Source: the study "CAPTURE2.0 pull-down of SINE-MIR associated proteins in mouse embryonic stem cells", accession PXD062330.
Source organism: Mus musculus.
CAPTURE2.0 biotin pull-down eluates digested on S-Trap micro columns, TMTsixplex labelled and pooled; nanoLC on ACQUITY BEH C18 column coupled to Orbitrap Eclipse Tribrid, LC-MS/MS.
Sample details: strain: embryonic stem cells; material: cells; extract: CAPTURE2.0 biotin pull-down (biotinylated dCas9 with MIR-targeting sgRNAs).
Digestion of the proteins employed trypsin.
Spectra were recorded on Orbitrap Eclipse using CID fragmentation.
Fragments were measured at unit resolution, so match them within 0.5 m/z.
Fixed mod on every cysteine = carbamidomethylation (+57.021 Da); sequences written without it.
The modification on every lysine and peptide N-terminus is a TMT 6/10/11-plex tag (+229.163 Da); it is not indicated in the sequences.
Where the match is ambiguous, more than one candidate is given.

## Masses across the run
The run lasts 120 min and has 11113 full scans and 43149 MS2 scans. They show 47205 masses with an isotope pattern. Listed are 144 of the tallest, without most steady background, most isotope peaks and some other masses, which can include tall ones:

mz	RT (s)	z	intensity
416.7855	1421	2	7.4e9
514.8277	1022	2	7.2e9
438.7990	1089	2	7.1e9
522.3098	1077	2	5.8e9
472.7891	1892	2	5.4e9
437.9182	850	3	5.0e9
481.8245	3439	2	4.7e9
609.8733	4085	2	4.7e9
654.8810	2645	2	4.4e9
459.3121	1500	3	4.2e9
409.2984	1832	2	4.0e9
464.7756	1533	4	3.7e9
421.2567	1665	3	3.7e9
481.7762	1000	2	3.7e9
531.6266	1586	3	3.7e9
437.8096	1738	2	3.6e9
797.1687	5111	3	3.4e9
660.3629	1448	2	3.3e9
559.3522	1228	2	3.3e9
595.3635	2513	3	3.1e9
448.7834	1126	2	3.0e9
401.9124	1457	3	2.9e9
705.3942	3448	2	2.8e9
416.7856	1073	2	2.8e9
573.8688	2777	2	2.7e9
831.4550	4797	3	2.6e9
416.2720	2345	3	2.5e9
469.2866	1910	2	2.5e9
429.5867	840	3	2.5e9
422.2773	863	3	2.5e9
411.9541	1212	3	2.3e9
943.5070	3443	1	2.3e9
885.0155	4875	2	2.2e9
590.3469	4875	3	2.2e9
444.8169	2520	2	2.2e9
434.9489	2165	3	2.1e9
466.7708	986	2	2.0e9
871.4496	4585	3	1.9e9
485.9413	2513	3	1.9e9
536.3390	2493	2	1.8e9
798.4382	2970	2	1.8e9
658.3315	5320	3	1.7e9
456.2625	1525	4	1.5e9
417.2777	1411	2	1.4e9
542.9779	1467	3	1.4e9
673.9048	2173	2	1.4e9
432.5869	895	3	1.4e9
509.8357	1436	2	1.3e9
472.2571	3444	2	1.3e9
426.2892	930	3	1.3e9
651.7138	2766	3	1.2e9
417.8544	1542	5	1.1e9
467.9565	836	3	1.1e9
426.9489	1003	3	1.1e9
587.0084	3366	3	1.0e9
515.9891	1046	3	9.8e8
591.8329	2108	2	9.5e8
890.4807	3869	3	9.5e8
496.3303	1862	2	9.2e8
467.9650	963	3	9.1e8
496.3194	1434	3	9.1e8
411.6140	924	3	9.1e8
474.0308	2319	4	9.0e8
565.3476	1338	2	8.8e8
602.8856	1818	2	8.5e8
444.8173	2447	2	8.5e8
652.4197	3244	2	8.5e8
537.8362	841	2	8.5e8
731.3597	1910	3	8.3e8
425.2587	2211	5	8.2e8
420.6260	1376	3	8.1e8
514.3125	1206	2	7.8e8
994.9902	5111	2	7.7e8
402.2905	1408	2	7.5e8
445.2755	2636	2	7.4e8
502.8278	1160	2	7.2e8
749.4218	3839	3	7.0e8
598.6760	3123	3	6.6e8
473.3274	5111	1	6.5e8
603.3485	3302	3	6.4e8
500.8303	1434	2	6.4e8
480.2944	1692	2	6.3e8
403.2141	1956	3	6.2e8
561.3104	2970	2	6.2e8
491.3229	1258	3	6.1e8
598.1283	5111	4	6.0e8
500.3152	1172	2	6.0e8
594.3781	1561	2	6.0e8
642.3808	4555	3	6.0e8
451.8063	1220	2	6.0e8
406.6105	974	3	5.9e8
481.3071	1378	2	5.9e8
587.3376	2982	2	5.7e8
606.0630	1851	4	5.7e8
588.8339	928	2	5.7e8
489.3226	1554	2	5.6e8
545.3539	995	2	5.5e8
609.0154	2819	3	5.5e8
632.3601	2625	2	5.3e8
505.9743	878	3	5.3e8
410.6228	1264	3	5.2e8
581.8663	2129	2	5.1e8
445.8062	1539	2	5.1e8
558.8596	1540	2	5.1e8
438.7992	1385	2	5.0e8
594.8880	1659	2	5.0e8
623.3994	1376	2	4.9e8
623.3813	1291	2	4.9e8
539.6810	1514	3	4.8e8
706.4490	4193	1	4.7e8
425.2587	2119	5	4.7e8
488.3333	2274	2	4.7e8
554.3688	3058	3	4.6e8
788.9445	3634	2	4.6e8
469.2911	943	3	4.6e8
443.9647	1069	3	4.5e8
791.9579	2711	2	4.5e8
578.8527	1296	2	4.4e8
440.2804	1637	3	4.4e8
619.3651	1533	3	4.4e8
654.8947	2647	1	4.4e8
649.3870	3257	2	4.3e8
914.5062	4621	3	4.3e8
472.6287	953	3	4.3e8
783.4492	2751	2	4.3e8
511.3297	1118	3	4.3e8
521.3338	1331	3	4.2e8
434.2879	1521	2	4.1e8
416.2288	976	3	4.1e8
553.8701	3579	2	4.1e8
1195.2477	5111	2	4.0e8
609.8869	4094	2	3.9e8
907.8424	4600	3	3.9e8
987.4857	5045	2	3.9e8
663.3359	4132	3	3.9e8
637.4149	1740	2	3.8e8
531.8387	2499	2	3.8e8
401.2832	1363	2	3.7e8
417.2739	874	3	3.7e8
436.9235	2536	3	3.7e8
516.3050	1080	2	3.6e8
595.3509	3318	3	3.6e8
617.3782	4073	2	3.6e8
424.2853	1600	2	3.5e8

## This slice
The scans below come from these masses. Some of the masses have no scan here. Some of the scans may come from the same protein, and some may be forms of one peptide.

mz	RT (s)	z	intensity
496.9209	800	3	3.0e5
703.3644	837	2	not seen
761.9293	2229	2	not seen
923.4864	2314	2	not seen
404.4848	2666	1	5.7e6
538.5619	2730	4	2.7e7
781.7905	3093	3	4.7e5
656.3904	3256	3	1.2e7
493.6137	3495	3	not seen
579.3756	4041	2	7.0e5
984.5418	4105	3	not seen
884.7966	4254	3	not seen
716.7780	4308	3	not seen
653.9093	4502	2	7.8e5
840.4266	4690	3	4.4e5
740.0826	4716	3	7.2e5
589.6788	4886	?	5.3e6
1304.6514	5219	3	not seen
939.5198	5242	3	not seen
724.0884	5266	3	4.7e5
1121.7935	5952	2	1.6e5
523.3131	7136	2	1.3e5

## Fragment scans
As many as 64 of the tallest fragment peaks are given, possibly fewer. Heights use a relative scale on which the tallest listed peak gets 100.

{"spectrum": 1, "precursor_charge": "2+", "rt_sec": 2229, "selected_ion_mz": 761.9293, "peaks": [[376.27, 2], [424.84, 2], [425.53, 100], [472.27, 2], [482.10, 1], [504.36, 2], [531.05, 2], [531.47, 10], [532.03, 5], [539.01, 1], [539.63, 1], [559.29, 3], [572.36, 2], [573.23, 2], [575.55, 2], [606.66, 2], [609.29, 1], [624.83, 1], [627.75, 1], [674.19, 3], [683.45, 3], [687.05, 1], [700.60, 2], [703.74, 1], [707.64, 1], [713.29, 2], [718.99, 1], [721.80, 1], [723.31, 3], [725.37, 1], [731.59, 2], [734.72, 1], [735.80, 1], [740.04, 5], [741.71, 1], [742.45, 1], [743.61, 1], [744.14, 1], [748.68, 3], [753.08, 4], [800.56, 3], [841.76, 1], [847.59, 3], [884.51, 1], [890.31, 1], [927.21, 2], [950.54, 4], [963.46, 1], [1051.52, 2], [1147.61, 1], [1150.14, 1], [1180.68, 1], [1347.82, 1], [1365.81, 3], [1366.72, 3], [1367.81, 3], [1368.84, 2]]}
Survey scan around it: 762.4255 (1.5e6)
Annotation: y6 = 950.54 | b2 +IE = 472.27 | b3 +T = 573.23 | p-18^2 = 753.08
Possible peptides:
1. IETPQGEYK [leaning, 75%]
2. anything else [doubtful, 25%]

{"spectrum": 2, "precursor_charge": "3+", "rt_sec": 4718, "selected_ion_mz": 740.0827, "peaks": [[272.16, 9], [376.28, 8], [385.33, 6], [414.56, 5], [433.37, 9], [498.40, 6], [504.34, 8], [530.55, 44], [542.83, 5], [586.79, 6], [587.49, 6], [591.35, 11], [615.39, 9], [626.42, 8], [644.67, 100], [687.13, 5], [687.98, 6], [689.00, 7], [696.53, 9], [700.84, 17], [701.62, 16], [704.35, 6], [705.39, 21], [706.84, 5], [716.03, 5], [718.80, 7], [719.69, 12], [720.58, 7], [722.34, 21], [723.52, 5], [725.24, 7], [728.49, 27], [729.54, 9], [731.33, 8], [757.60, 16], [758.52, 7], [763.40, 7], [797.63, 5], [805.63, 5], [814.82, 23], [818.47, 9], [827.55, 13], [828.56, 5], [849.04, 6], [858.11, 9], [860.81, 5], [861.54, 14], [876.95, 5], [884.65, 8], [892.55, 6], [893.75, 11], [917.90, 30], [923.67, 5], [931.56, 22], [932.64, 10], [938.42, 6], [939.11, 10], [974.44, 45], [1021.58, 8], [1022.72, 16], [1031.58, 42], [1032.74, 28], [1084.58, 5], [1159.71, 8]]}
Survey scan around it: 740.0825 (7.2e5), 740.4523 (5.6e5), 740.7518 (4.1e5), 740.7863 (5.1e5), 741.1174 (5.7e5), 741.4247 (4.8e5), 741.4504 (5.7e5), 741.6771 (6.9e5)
Annotation: y2 +PR = 272.16 | y3 +I = 385.33 | y5 +QL = 626.42 | y6 +H = 763.40 | y7 +E = 892.55 | y8 +E = 1021.58 | y11^2 +QEL = 696.53 | b4 = 615.39 | b6 +LV = 827.55 | b8 +QE = 1084.58 | b8^2 = 542.83 | b14^2 = 917.90 | b15^2 +I = 974.44 | b16^2 +P = 1022.72 | b11-18^2 = 719.69 | b5 or b11^2 = 728.49 | b6 13C = 828.56
Possible peptides:
1. SAQVLVQELEEHQLIPR [confident, 99%]

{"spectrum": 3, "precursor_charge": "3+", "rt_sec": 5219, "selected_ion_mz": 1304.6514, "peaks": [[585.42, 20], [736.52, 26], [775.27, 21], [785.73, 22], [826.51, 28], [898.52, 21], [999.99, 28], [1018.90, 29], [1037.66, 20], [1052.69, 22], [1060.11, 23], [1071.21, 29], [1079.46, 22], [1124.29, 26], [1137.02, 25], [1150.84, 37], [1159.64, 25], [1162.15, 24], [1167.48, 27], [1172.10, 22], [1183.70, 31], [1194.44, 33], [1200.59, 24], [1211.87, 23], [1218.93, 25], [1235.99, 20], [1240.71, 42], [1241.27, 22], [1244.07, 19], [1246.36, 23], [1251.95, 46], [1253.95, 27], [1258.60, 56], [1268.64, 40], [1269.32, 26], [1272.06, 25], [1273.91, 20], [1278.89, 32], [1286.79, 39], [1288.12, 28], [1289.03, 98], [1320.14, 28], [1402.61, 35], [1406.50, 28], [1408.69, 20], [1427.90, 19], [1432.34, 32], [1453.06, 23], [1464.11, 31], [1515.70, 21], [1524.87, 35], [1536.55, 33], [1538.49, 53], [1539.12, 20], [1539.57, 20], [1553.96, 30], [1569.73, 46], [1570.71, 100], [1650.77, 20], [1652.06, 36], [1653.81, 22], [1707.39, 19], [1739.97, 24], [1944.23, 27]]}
Annotation: y4 = 736.52 | y7 +LET = 1079.46 | y8 +D = 1194.44 | y11 +PDY = 1569.73 | y11^2 = 785.73 | y19^2 = 1251.95 | b3 +EII = 585.42 | b6 +QQG = 898.52 | b10 = 1408.69 | b12 +EL = 1650.77 | b15^2 +SEM = 999.99 | b20-18^2 = 1268.64 | b23-18^2 = 1464.11
Possible peptides:
1. EIIQQGPNWLELSEMTDQPDYDLETFVNK at M+1 [leaning, 70%]
2. EIIQQGPN(deam)WLELSEMTDQPDYDLETFVNK [doubtful, 5%]
3. anything else [doubtful, 25%]

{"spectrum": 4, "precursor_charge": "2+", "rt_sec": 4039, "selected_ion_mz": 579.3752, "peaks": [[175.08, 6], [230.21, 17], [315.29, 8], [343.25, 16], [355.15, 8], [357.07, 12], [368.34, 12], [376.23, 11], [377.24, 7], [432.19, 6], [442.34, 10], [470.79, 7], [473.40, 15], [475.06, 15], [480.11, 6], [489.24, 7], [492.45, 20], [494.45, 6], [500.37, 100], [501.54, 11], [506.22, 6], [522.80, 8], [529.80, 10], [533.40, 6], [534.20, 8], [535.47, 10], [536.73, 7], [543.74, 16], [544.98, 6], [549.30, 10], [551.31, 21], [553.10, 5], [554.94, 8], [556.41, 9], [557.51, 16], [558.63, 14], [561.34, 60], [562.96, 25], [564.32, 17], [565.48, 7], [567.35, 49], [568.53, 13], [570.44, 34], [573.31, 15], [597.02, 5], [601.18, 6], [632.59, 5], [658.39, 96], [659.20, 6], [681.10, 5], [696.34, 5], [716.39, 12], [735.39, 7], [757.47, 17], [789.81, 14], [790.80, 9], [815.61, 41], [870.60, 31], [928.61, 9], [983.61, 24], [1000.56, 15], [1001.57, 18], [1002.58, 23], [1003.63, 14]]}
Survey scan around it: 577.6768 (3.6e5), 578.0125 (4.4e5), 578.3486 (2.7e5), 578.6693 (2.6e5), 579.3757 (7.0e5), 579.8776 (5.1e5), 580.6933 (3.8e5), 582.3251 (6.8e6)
Annotation: y1 +R = 175.08 | y4 +VLL = 500.37 | y6 +TD = 716.39 | y7 +V = 815.61 | b1 +I = 343.25 | b2 +V = 442.34 | b4 +TD = 658.39 | b5 +V = 757.47 | b6 +L = 870.60 | b7 +L = 983.61 | a1 = 315.29 | p-18^2 = 570.44 | y4 13C = 501.54 | b4 13C = 659.20
Possible peptides:
1. IVTDVLLR [confident, 99%]

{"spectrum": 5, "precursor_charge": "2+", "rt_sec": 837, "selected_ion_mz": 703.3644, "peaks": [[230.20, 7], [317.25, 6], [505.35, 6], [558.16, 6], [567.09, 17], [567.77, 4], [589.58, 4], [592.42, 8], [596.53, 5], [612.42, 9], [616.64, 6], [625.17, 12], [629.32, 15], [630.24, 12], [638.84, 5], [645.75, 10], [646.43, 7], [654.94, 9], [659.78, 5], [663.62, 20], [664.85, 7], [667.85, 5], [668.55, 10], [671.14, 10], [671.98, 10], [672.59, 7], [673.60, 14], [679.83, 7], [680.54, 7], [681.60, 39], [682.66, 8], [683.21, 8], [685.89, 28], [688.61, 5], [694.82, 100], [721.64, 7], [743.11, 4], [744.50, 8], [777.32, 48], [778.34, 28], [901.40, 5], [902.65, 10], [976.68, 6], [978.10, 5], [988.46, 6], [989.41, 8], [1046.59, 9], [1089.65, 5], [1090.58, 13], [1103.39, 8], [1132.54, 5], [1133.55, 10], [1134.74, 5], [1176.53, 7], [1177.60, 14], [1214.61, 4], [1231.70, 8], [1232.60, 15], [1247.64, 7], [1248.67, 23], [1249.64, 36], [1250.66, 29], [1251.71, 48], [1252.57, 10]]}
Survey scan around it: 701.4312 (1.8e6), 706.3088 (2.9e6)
Annotation: y6 = 629.32 | y9 +SAN = 901.40 | y10 +S = 988.46 | y11 +T = 1089.65 | b1 +S = 317.25 | b3 +TS = 505.35 | b4 +S = 592.42 | b6 +AN = 777.32 | b10 = 1132.54 | b11 +V = 1231.70 | y6-17 = 612.42 | b11-17 = 1214.61 | p-18^2 = 694.82 | b6 13C = 778.34
Possible peptides:
1. STSSANPGNSVR [confident, 99%]

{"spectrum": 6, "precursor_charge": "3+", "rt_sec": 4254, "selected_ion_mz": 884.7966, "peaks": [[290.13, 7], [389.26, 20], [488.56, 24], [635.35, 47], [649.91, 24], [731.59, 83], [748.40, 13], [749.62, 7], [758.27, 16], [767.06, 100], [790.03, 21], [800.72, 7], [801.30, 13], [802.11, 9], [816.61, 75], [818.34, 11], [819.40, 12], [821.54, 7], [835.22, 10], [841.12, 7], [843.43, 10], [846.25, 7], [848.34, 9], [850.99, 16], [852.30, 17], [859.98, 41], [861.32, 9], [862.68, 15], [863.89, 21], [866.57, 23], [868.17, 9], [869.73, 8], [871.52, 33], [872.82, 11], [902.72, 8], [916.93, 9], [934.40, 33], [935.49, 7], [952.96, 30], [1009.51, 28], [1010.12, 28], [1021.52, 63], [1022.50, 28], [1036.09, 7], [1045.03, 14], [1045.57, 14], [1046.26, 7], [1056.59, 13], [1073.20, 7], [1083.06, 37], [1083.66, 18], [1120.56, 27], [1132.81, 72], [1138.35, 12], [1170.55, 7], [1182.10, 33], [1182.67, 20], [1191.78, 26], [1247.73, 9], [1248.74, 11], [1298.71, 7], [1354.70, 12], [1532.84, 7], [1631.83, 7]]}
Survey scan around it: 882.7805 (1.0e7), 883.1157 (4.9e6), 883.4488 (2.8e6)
Annotation: y2 +DR = 290.13 | y3 +V = 389.26 | y5 +FV = 635.35 | y6 +I = 748.40 | y8 +GE = 934.40 | y9 +S = 1021.52 | y10 +V = 1120.56 | y11 +A = 1191.78 | y12 +Y = 1354.70 | b6 = 871.52 | b8 +GQ = 1056.59 | b9 +N = 1170.55 | b10 +Q = 1298.71 | b10^2 = 649.91 | b11^2 +Y = 731.59 | b12 +A = 1532.84 | b12^2 = 767.06 | b13 +V = 1631.83 | b13^2 = 816.61 | b14^2 +S = 859.98 | b16^2 +GE = 952.96 | b17^2 +I = 1009.51 | b18^2 +F = 1083.06 | b19^2 +V = 1132.81 | b20^2 +V = 1182.10 | y14-18^2 = 790.03 | b14-18^2 = 850.99 | y8 13C = 935.49 | y9 13C = 1022.50
Possible peptides:
1. GTIQELGQNQYAVSGEIFVVDR [confident, 99%]

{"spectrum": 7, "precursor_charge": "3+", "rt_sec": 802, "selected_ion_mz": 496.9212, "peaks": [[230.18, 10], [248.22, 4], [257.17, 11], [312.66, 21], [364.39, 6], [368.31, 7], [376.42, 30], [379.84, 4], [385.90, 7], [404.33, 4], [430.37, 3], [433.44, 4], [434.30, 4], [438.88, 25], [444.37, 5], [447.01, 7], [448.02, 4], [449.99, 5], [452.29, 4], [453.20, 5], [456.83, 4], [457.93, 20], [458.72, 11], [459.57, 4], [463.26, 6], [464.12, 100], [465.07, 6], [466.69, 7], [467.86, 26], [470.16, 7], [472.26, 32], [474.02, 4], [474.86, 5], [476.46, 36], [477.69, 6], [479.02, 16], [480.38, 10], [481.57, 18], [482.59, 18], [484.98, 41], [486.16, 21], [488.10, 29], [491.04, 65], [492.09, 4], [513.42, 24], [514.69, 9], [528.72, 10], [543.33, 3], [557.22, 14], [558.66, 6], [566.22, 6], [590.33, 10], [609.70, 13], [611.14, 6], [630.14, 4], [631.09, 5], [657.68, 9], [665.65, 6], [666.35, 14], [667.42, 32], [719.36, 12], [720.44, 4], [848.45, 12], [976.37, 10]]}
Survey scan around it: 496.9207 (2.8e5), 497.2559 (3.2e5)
Annotation: y1 +K = 376.42 | y2 +H = 513.42 | y4^2 +EQ = 385.90 | b2 +EA = 430.37 | b3 +C = 590.33 | b4 +E = 719.36 | b5 +E = 848.45 | b6 +Q = 976.37 | p-18^3 = 491.04 | b4 13C = 720.44
Possible peptides:
1. EACEEQHK [fairly confident, 90%]

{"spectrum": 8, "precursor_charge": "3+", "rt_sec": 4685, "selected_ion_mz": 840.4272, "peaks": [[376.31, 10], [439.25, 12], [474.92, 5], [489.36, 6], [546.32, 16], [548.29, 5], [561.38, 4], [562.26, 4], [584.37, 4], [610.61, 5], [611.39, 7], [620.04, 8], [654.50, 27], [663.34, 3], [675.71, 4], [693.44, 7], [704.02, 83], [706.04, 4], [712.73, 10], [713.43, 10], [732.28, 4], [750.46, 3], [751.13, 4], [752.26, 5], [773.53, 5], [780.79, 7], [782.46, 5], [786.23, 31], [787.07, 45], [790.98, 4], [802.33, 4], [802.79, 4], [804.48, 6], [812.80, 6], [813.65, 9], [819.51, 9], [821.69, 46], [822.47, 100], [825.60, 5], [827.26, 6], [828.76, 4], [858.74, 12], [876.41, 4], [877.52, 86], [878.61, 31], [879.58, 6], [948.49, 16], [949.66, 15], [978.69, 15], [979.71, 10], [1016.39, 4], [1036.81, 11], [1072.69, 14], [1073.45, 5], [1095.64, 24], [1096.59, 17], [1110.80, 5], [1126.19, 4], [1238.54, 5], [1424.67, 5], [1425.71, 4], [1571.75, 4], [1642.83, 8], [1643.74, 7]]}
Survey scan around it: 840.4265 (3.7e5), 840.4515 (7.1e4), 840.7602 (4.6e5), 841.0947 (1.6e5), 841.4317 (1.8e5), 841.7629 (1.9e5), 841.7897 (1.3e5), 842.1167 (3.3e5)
Annotation: y1 +K = 376.31 | y2 +L = 489.36 | y3 +G = 546.32 | y6 +PSF = 877.52 | y6^2 = 439.25 | y7 +A = 948.49 | y7^2 = 474.92 | y8 +F = 1095.64 | y8^2 = 548.29 | b5 = 822.47 | b9 = 1238.54 | b9^2 = 620.04 | b10^2 +S = 663.34 | b11 +V = 1424.67 | b11^2 = 712.73 | b12 +F = 1571.75 | b12^2 = 786.23 | b13 +A = 1642.83 | b13^2 = 821.69 | b18^2 = 1072.69 | b3-18 = 561.38 | b10-18^2 = 654.50 | b11-18^2 = 704.02 | b16-18^2 = 978.69 | y6 13C = 878.61 | y8 13C = 1096.59 | b11 13C = 1425.71 | b13 13C = 1643.74
Possible peptides:
1. FDSNEEDTASVFAPSFGLK [confident, 99%]

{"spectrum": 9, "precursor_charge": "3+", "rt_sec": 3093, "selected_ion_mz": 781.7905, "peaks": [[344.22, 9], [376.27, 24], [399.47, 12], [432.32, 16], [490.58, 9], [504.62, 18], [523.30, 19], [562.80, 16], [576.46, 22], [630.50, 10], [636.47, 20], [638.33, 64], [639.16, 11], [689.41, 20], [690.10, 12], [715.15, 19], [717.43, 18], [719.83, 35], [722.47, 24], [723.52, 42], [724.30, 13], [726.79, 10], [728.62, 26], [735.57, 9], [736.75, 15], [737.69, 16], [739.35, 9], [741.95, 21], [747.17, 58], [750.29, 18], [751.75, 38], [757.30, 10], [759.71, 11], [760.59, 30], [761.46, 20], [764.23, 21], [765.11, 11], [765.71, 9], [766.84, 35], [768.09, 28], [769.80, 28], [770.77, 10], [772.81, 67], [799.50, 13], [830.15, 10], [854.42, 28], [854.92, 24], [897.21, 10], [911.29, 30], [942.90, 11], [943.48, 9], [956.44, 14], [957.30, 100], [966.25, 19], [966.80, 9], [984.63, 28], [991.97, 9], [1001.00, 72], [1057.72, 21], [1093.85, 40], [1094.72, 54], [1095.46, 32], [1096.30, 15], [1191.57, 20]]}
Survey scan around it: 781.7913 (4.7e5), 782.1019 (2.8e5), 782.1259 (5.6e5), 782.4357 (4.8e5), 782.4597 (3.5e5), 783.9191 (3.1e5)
Annotation: y1 +K = 376.27 | y2 +F = 523.30 | y3 +L = 636.47 | y4 +D = 751.75 | y6 +SQ = 966.80 | y7 +Q = 1094.72 | y8 +P = 1191.57 | y14^2 = 1001.00 | b1 +N = 344.22 | b9^2 = 689.41 | b12^2 +SQD = 854.42 | b13^2 +L = 911.29 | b14^2 +F = 984.63
Possible peptides:
1. NPKPLGSPQSQDLFK [confident, 99%]

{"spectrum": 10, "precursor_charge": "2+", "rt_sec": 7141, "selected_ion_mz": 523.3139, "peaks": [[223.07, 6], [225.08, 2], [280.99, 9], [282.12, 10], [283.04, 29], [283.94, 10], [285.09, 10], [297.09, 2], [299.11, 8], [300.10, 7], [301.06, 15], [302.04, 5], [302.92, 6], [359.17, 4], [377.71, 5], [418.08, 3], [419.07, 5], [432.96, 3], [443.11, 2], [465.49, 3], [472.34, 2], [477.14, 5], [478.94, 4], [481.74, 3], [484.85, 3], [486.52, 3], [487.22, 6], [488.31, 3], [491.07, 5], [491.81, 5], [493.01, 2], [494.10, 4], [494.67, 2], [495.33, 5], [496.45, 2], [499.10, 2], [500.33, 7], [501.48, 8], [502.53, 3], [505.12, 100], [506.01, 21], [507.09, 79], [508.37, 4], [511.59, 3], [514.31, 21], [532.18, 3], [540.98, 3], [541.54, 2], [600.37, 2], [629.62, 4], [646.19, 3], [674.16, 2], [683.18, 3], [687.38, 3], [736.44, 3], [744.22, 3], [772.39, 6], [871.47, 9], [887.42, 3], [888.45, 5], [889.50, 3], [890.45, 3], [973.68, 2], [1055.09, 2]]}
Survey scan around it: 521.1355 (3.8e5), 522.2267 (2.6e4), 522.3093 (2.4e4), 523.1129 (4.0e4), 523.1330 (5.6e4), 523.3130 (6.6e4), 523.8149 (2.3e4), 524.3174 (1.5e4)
Annotation: -
Possible peptides: unassigned

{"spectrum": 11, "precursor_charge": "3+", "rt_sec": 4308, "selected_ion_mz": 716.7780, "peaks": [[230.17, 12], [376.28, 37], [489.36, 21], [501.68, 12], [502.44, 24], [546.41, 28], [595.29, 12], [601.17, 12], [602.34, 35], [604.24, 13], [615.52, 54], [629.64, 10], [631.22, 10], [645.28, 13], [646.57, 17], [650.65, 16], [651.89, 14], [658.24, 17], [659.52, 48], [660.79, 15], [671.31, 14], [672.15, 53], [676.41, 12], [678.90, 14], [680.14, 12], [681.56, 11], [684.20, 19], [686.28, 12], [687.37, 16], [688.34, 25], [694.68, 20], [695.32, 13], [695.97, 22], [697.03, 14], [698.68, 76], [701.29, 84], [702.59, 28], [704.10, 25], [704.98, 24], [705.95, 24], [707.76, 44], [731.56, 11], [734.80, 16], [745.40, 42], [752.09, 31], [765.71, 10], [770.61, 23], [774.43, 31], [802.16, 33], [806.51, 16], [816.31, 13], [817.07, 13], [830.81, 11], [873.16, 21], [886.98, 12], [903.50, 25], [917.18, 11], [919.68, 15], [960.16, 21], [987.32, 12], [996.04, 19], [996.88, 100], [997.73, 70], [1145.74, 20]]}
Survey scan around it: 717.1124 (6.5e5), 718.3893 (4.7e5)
Annotation: y1 +K = 376.28 | y2 +L = 489.36 | y3 +G = 546.41 | y4 +L = 659.52 | y5 +F = 806.51 | y6 +L = 919.68 | y8 +PE = 1145.74 | y9^2 +K = 752.09 | b4 = 646.57 | b5^2 +K = 502.44 | b7^2 +PE = 615.52 | b8^2 +L = 672.15 | b9^2 +F = 745.40 | b10^2 +L = 802.16 | b11^2 +G = 830.81 | b12^2 +L = 886.98
Possible peptides:
1. STVEKPELFLGLK [confident, 99%]

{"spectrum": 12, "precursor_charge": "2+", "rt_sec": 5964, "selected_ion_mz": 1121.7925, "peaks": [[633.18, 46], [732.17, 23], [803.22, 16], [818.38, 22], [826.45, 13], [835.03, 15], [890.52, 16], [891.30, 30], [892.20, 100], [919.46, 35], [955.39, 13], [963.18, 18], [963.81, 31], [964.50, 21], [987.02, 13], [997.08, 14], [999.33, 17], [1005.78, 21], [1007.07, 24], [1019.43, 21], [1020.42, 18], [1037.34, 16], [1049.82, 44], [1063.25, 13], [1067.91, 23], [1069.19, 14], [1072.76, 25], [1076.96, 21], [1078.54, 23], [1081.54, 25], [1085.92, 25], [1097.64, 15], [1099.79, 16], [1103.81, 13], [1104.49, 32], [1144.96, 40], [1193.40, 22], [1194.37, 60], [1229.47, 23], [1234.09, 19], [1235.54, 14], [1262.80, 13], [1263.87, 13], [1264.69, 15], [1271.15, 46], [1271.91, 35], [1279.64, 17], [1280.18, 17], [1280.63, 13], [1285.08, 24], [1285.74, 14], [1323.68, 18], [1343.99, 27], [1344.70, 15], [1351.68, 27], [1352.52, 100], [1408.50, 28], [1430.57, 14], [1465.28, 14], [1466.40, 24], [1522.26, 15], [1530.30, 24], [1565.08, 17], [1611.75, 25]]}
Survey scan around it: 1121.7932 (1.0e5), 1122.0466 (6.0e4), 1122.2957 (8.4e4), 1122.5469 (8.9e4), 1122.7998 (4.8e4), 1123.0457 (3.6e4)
Annotation: -
Possible peptides: not identified

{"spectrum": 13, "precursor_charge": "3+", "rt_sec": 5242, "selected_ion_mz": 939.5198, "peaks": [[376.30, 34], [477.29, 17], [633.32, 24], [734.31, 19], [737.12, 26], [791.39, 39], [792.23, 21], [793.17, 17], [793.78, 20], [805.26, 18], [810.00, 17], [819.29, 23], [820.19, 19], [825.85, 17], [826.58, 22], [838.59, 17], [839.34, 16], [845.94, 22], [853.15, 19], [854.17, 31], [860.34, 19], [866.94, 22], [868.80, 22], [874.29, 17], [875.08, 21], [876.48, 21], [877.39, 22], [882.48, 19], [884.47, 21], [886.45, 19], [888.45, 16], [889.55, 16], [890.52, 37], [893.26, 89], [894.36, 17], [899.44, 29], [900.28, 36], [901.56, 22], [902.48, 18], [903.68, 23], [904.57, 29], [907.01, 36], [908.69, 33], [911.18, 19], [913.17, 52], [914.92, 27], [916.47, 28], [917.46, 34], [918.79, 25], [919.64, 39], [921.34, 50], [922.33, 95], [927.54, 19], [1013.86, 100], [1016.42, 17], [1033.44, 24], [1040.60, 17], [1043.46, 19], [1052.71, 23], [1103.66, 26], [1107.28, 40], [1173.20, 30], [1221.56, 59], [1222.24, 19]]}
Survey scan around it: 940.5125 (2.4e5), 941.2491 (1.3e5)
Annotation: y1 +K = 376.30 | y2 +T = 477.29 | y4 +EQ = 734.31 | y5 +G = 791.39 | y6 +L = 904.57 | y8 +AQ = 1103.66 | b11^2 = 737.12 | b12^2 +L = 793.78 | b14^2 +QA = 893.26 | b16^2 +QL = 1013.86 | b20^2 = 1221.56 | y14^2 or y6-18 = 886.45 | y5 13C = 792.23
Possible peptides:
1. DTEMLLLQVEALQAQLGEQTK [fairly confident, 90%]

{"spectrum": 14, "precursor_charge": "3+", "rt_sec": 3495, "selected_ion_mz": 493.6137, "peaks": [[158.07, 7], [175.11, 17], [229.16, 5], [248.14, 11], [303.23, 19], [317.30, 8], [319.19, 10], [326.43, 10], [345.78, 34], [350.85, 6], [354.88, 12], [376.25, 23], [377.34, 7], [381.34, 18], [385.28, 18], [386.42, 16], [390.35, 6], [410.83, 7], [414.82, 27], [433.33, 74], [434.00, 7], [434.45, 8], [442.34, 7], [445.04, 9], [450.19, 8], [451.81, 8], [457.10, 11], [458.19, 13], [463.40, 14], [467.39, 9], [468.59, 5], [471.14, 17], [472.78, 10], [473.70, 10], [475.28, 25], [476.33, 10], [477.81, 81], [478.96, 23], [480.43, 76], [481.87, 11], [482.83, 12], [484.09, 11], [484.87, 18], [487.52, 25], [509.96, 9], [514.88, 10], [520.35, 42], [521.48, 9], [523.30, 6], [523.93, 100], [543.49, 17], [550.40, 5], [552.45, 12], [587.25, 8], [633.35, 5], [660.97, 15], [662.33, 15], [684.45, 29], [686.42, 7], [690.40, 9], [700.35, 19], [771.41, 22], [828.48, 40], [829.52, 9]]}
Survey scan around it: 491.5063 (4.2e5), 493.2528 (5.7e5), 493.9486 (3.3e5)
Annotation: y1 +K = 376.25 | y2 +G = 433.33 | y3 +S = 520.35 | y4^2 +M = 326.43 | y5^2 +G = 354.88 | y6^2 +A = 390.35 | b3 +EDI = 587.25 | b4 +L = 700.35 | b5 +A = 771.41 | b6 +G = 828.48 | b6^2 = 414.82 | b7^2 +M = 480.43 | b8^2 +S = 523.93 | y4-18 = 633.35 | y5-18^2 = 345.78 | b8-18^2 = 514.88 | y3 13C = 521.48 | b6 13C = 829.52
Possible peptides:
1. EDILAGMSGK [confident, 99%]

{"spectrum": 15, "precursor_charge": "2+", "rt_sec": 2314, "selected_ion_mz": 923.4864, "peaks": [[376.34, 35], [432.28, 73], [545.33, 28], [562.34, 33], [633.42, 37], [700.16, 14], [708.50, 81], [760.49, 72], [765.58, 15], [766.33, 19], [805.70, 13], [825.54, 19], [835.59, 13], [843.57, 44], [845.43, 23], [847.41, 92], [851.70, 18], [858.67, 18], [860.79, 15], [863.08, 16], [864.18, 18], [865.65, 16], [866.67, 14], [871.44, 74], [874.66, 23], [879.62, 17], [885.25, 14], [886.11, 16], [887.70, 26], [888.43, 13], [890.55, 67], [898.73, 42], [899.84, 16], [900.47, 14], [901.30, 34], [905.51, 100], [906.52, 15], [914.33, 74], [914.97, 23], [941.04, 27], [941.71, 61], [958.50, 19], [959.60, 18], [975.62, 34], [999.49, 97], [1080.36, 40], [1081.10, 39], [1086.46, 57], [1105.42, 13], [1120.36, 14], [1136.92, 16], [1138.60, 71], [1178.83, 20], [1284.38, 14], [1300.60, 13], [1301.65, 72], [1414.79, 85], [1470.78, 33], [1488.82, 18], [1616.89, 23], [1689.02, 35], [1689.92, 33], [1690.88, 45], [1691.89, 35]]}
Annotation: y1 +K = 376.34 | y3 +GE = 562.34 | y5 +PT = 760.49 | y6 +S = 847.41 | y7 +Q = 975.62 | y8 +Y = 1138.60 | y9 +Y = 1301.65 | y10 +I = 1414.79 | y11^2 +D = 765.58 | b2 +SD = 432.28 | b3 +I = 545.33 | b4 +Y = 708.50 | b5 +Y = 871.44 | b6 +Q = 999.49 | b7 +S = 1086.46 | b11 = 1470.78 | y7-17 = 958.50 | p-18^2 = 914.33
Possible peptides:
1. SDIYYQSPTGEK [confident, 99%]

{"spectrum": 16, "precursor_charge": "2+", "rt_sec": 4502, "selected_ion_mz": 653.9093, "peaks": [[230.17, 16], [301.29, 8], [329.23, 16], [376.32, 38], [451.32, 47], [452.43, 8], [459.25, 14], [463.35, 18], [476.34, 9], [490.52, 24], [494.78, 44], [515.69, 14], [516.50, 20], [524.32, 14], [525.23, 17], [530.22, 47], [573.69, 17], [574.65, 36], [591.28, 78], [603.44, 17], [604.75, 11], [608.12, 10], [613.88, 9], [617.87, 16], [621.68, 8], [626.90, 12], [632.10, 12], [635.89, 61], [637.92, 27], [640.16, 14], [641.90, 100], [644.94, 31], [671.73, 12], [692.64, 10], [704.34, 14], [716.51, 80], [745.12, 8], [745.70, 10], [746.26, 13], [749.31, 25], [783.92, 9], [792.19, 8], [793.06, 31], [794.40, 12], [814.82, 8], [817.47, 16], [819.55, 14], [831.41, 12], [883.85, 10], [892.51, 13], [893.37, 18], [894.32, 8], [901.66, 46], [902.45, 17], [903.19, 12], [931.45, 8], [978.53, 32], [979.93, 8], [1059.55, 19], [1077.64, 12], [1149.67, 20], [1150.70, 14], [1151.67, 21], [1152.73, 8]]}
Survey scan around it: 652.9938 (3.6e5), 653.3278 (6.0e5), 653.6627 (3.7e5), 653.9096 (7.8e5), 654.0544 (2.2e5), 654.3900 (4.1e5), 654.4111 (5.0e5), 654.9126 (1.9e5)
Annotation: y1 +K = 376.32 | y3 +LN = 603.44 | y4 +L = 716.51 | y5 +D = 831.41 | y6 +F = 978.53 | b1 +V = 329.23 | b2 +F = 476.34 | b3 +D = 591.28 | b4 +L = 704.34 | b5 +L = 817.47 | b6 +N = 931.45 | a1 = 301.29 | p-18^2 = 644.94
Possible peptides:
1. VFDLLNK [confident, 99%]

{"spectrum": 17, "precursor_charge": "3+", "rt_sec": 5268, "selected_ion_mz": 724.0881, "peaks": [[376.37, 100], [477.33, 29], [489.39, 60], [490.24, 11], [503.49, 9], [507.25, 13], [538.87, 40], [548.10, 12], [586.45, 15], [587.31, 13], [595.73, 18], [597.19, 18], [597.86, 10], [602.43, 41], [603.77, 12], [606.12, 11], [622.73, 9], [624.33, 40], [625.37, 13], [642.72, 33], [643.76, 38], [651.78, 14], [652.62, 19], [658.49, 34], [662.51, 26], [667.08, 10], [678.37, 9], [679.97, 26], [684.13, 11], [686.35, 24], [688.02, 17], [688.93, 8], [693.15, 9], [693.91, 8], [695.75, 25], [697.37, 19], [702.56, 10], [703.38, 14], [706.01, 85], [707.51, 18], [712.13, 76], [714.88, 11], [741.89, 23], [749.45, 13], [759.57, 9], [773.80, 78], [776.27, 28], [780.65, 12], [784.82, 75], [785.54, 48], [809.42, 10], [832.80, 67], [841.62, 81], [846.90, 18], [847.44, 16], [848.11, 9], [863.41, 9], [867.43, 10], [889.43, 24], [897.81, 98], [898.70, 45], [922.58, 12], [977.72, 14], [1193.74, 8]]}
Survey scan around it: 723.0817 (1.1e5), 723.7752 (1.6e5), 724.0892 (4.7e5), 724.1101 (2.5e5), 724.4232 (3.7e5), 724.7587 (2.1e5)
Annotation: y1 +K = 376.37 | y2 +L = 489.39 | y3 +L = 602.43 | y4 +F = 749.45 | y5 +N = 863.41 | y6 +N = 977.72 | y7^2 +V = 538.87 | b5 = 809.42 | b6 +I = 922.58 | b8^2 +TA = 548.10 | b9 +V = 1193.74 | b12^2 +NNF = 784.82 | b13^2 +L = 841.62 | b14^2 +L = 897.81 | b7-18^2 = 503.49 | b11-18^2 = 702.56
Possible peptides:
1. YDTTVITAVNNFLLK [confident, 99%]

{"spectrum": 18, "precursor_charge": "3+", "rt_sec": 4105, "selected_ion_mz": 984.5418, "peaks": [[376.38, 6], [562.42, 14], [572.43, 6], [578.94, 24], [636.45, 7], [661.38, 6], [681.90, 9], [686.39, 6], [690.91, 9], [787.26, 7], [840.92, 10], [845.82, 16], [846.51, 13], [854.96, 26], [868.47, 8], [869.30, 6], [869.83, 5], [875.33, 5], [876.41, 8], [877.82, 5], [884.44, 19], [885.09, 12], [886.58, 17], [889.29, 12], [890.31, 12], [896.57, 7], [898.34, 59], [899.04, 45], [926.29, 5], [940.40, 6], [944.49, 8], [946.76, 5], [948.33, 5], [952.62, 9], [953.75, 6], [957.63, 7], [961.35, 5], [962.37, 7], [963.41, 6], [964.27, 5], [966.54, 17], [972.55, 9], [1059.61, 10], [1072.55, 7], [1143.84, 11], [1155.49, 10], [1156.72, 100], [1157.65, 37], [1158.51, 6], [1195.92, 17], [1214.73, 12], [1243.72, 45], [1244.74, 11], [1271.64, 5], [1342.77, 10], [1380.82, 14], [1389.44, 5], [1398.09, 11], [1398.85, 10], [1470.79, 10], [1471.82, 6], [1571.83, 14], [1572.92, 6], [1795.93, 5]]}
Annotation: y1 +K = 376.38 | y2 +W = 562.42 | y3 +V = 661.38 | y7 = 1059.61 | y8 +P = 1156.72 | y8^2 = 578.94 | y9 +S = 1243.72 | y10 +H = 1380.82 | y10^2 = 690.91 | y14^2 = 840.92 | y17^2 +AAG = 940.40 | b5 = 686.39 | b7 +TV = 886.58 | b8 +W = 1072.55 | b9^2 +A = 572.43 | b10 +A = 1214.73 | b11 +G = 1271.64 | b11^2 = 636.45 | b12 +A = 1342.77 | b14 +GA = 1470.79 | b15 +T = 1571.83 | b16^2 +H = 854.96 | b17 +S = 1795.93 | b17^2 = 898.34 | b23^2 = 1195.92 | b7-18 = 868.47 | b7-18 13C = 869.30 | y8 13C = 1157.65 | y9 13C = 1244.74 | b14 13C = 1471.82 | b15 13C = 1572.92
Possible peptides:
1. AGQTVTVWAAGAGATHSPPSTLVWK [confident, 99%]

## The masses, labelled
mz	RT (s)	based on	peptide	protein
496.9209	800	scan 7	EACEEQHK	Ccdc77
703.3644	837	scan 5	STSSANPGNSVR	Kif2c
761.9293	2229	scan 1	IETPQGEYK (uncertain)	Mbd1, if the peptide is right
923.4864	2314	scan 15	SDIYYQSPTGEK	Mbd1
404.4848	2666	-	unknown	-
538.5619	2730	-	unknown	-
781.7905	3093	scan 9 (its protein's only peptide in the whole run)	NPKPLGSPQSQDLFK	Cdca2 (rests on one peptide)
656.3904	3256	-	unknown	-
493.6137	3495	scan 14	EDILAGMSGK	Top2b
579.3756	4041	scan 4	IVTDVLLR	Brwd3
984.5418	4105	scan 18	AGQTVTVWAAGAGATHSPPSTLVWK	Lmnb2
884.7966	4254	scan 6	GTIQELGQNQYAVSGEIFVVDR	Top2b
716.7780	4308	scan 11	STVEKPELFLGLK	Zfc3h1
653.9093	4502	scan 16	VFDLLNK	Kif2c
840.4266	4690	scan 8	FDSNEEDTASVFAPSFGLK	Top2b
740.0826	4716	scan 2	SAQVLVQELEEHQLIPR	Brwd3
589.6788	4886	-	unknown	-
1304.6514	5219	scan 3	EIIQQGPNWLELSEMTDQPDYDLETFVNK at M+1 (uncertain)	Kif2c, if the peptide is right
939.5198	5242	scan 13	DTEMLLLQVEALQAQLGEQTK	Ccdc77
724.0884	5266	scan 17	YDTTVITAVNNFLLK	Brwd3
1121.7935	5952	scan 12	unknown	-
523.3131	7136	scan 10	unknown	-

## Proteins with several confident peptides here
- Scans 2, 4 and 17: 3 peptides of Bromodomain and WD repeat-containing protein 3 (Brwd3, A2AHJ4). These scans cover residues 28-44, 434-448 and 1231-1238 of its 1799 residues.
- Scans 5 and 16: 2 peptides of Kinesin-like protein KIF2C (Kif2c, Q922S8). These scans cover residues 174-185 and 405-411 of its 721 residues. Scan 3 may belong here too.
- Scans 6, 8 and 14: 3 peptides of DNA topoisomerase 2-beta (Top2b, Q64511). These scans cover residues 906-927, 1193-1202 and 1451-1469 of its 1612 residues.
- Scans 7 and 13: 2 peptides of Coiled-coil domain-containing protein 77 (Ccdc77, Q9CZH8). These scans cover residues 87-94 and 217-237 of its 489 residues.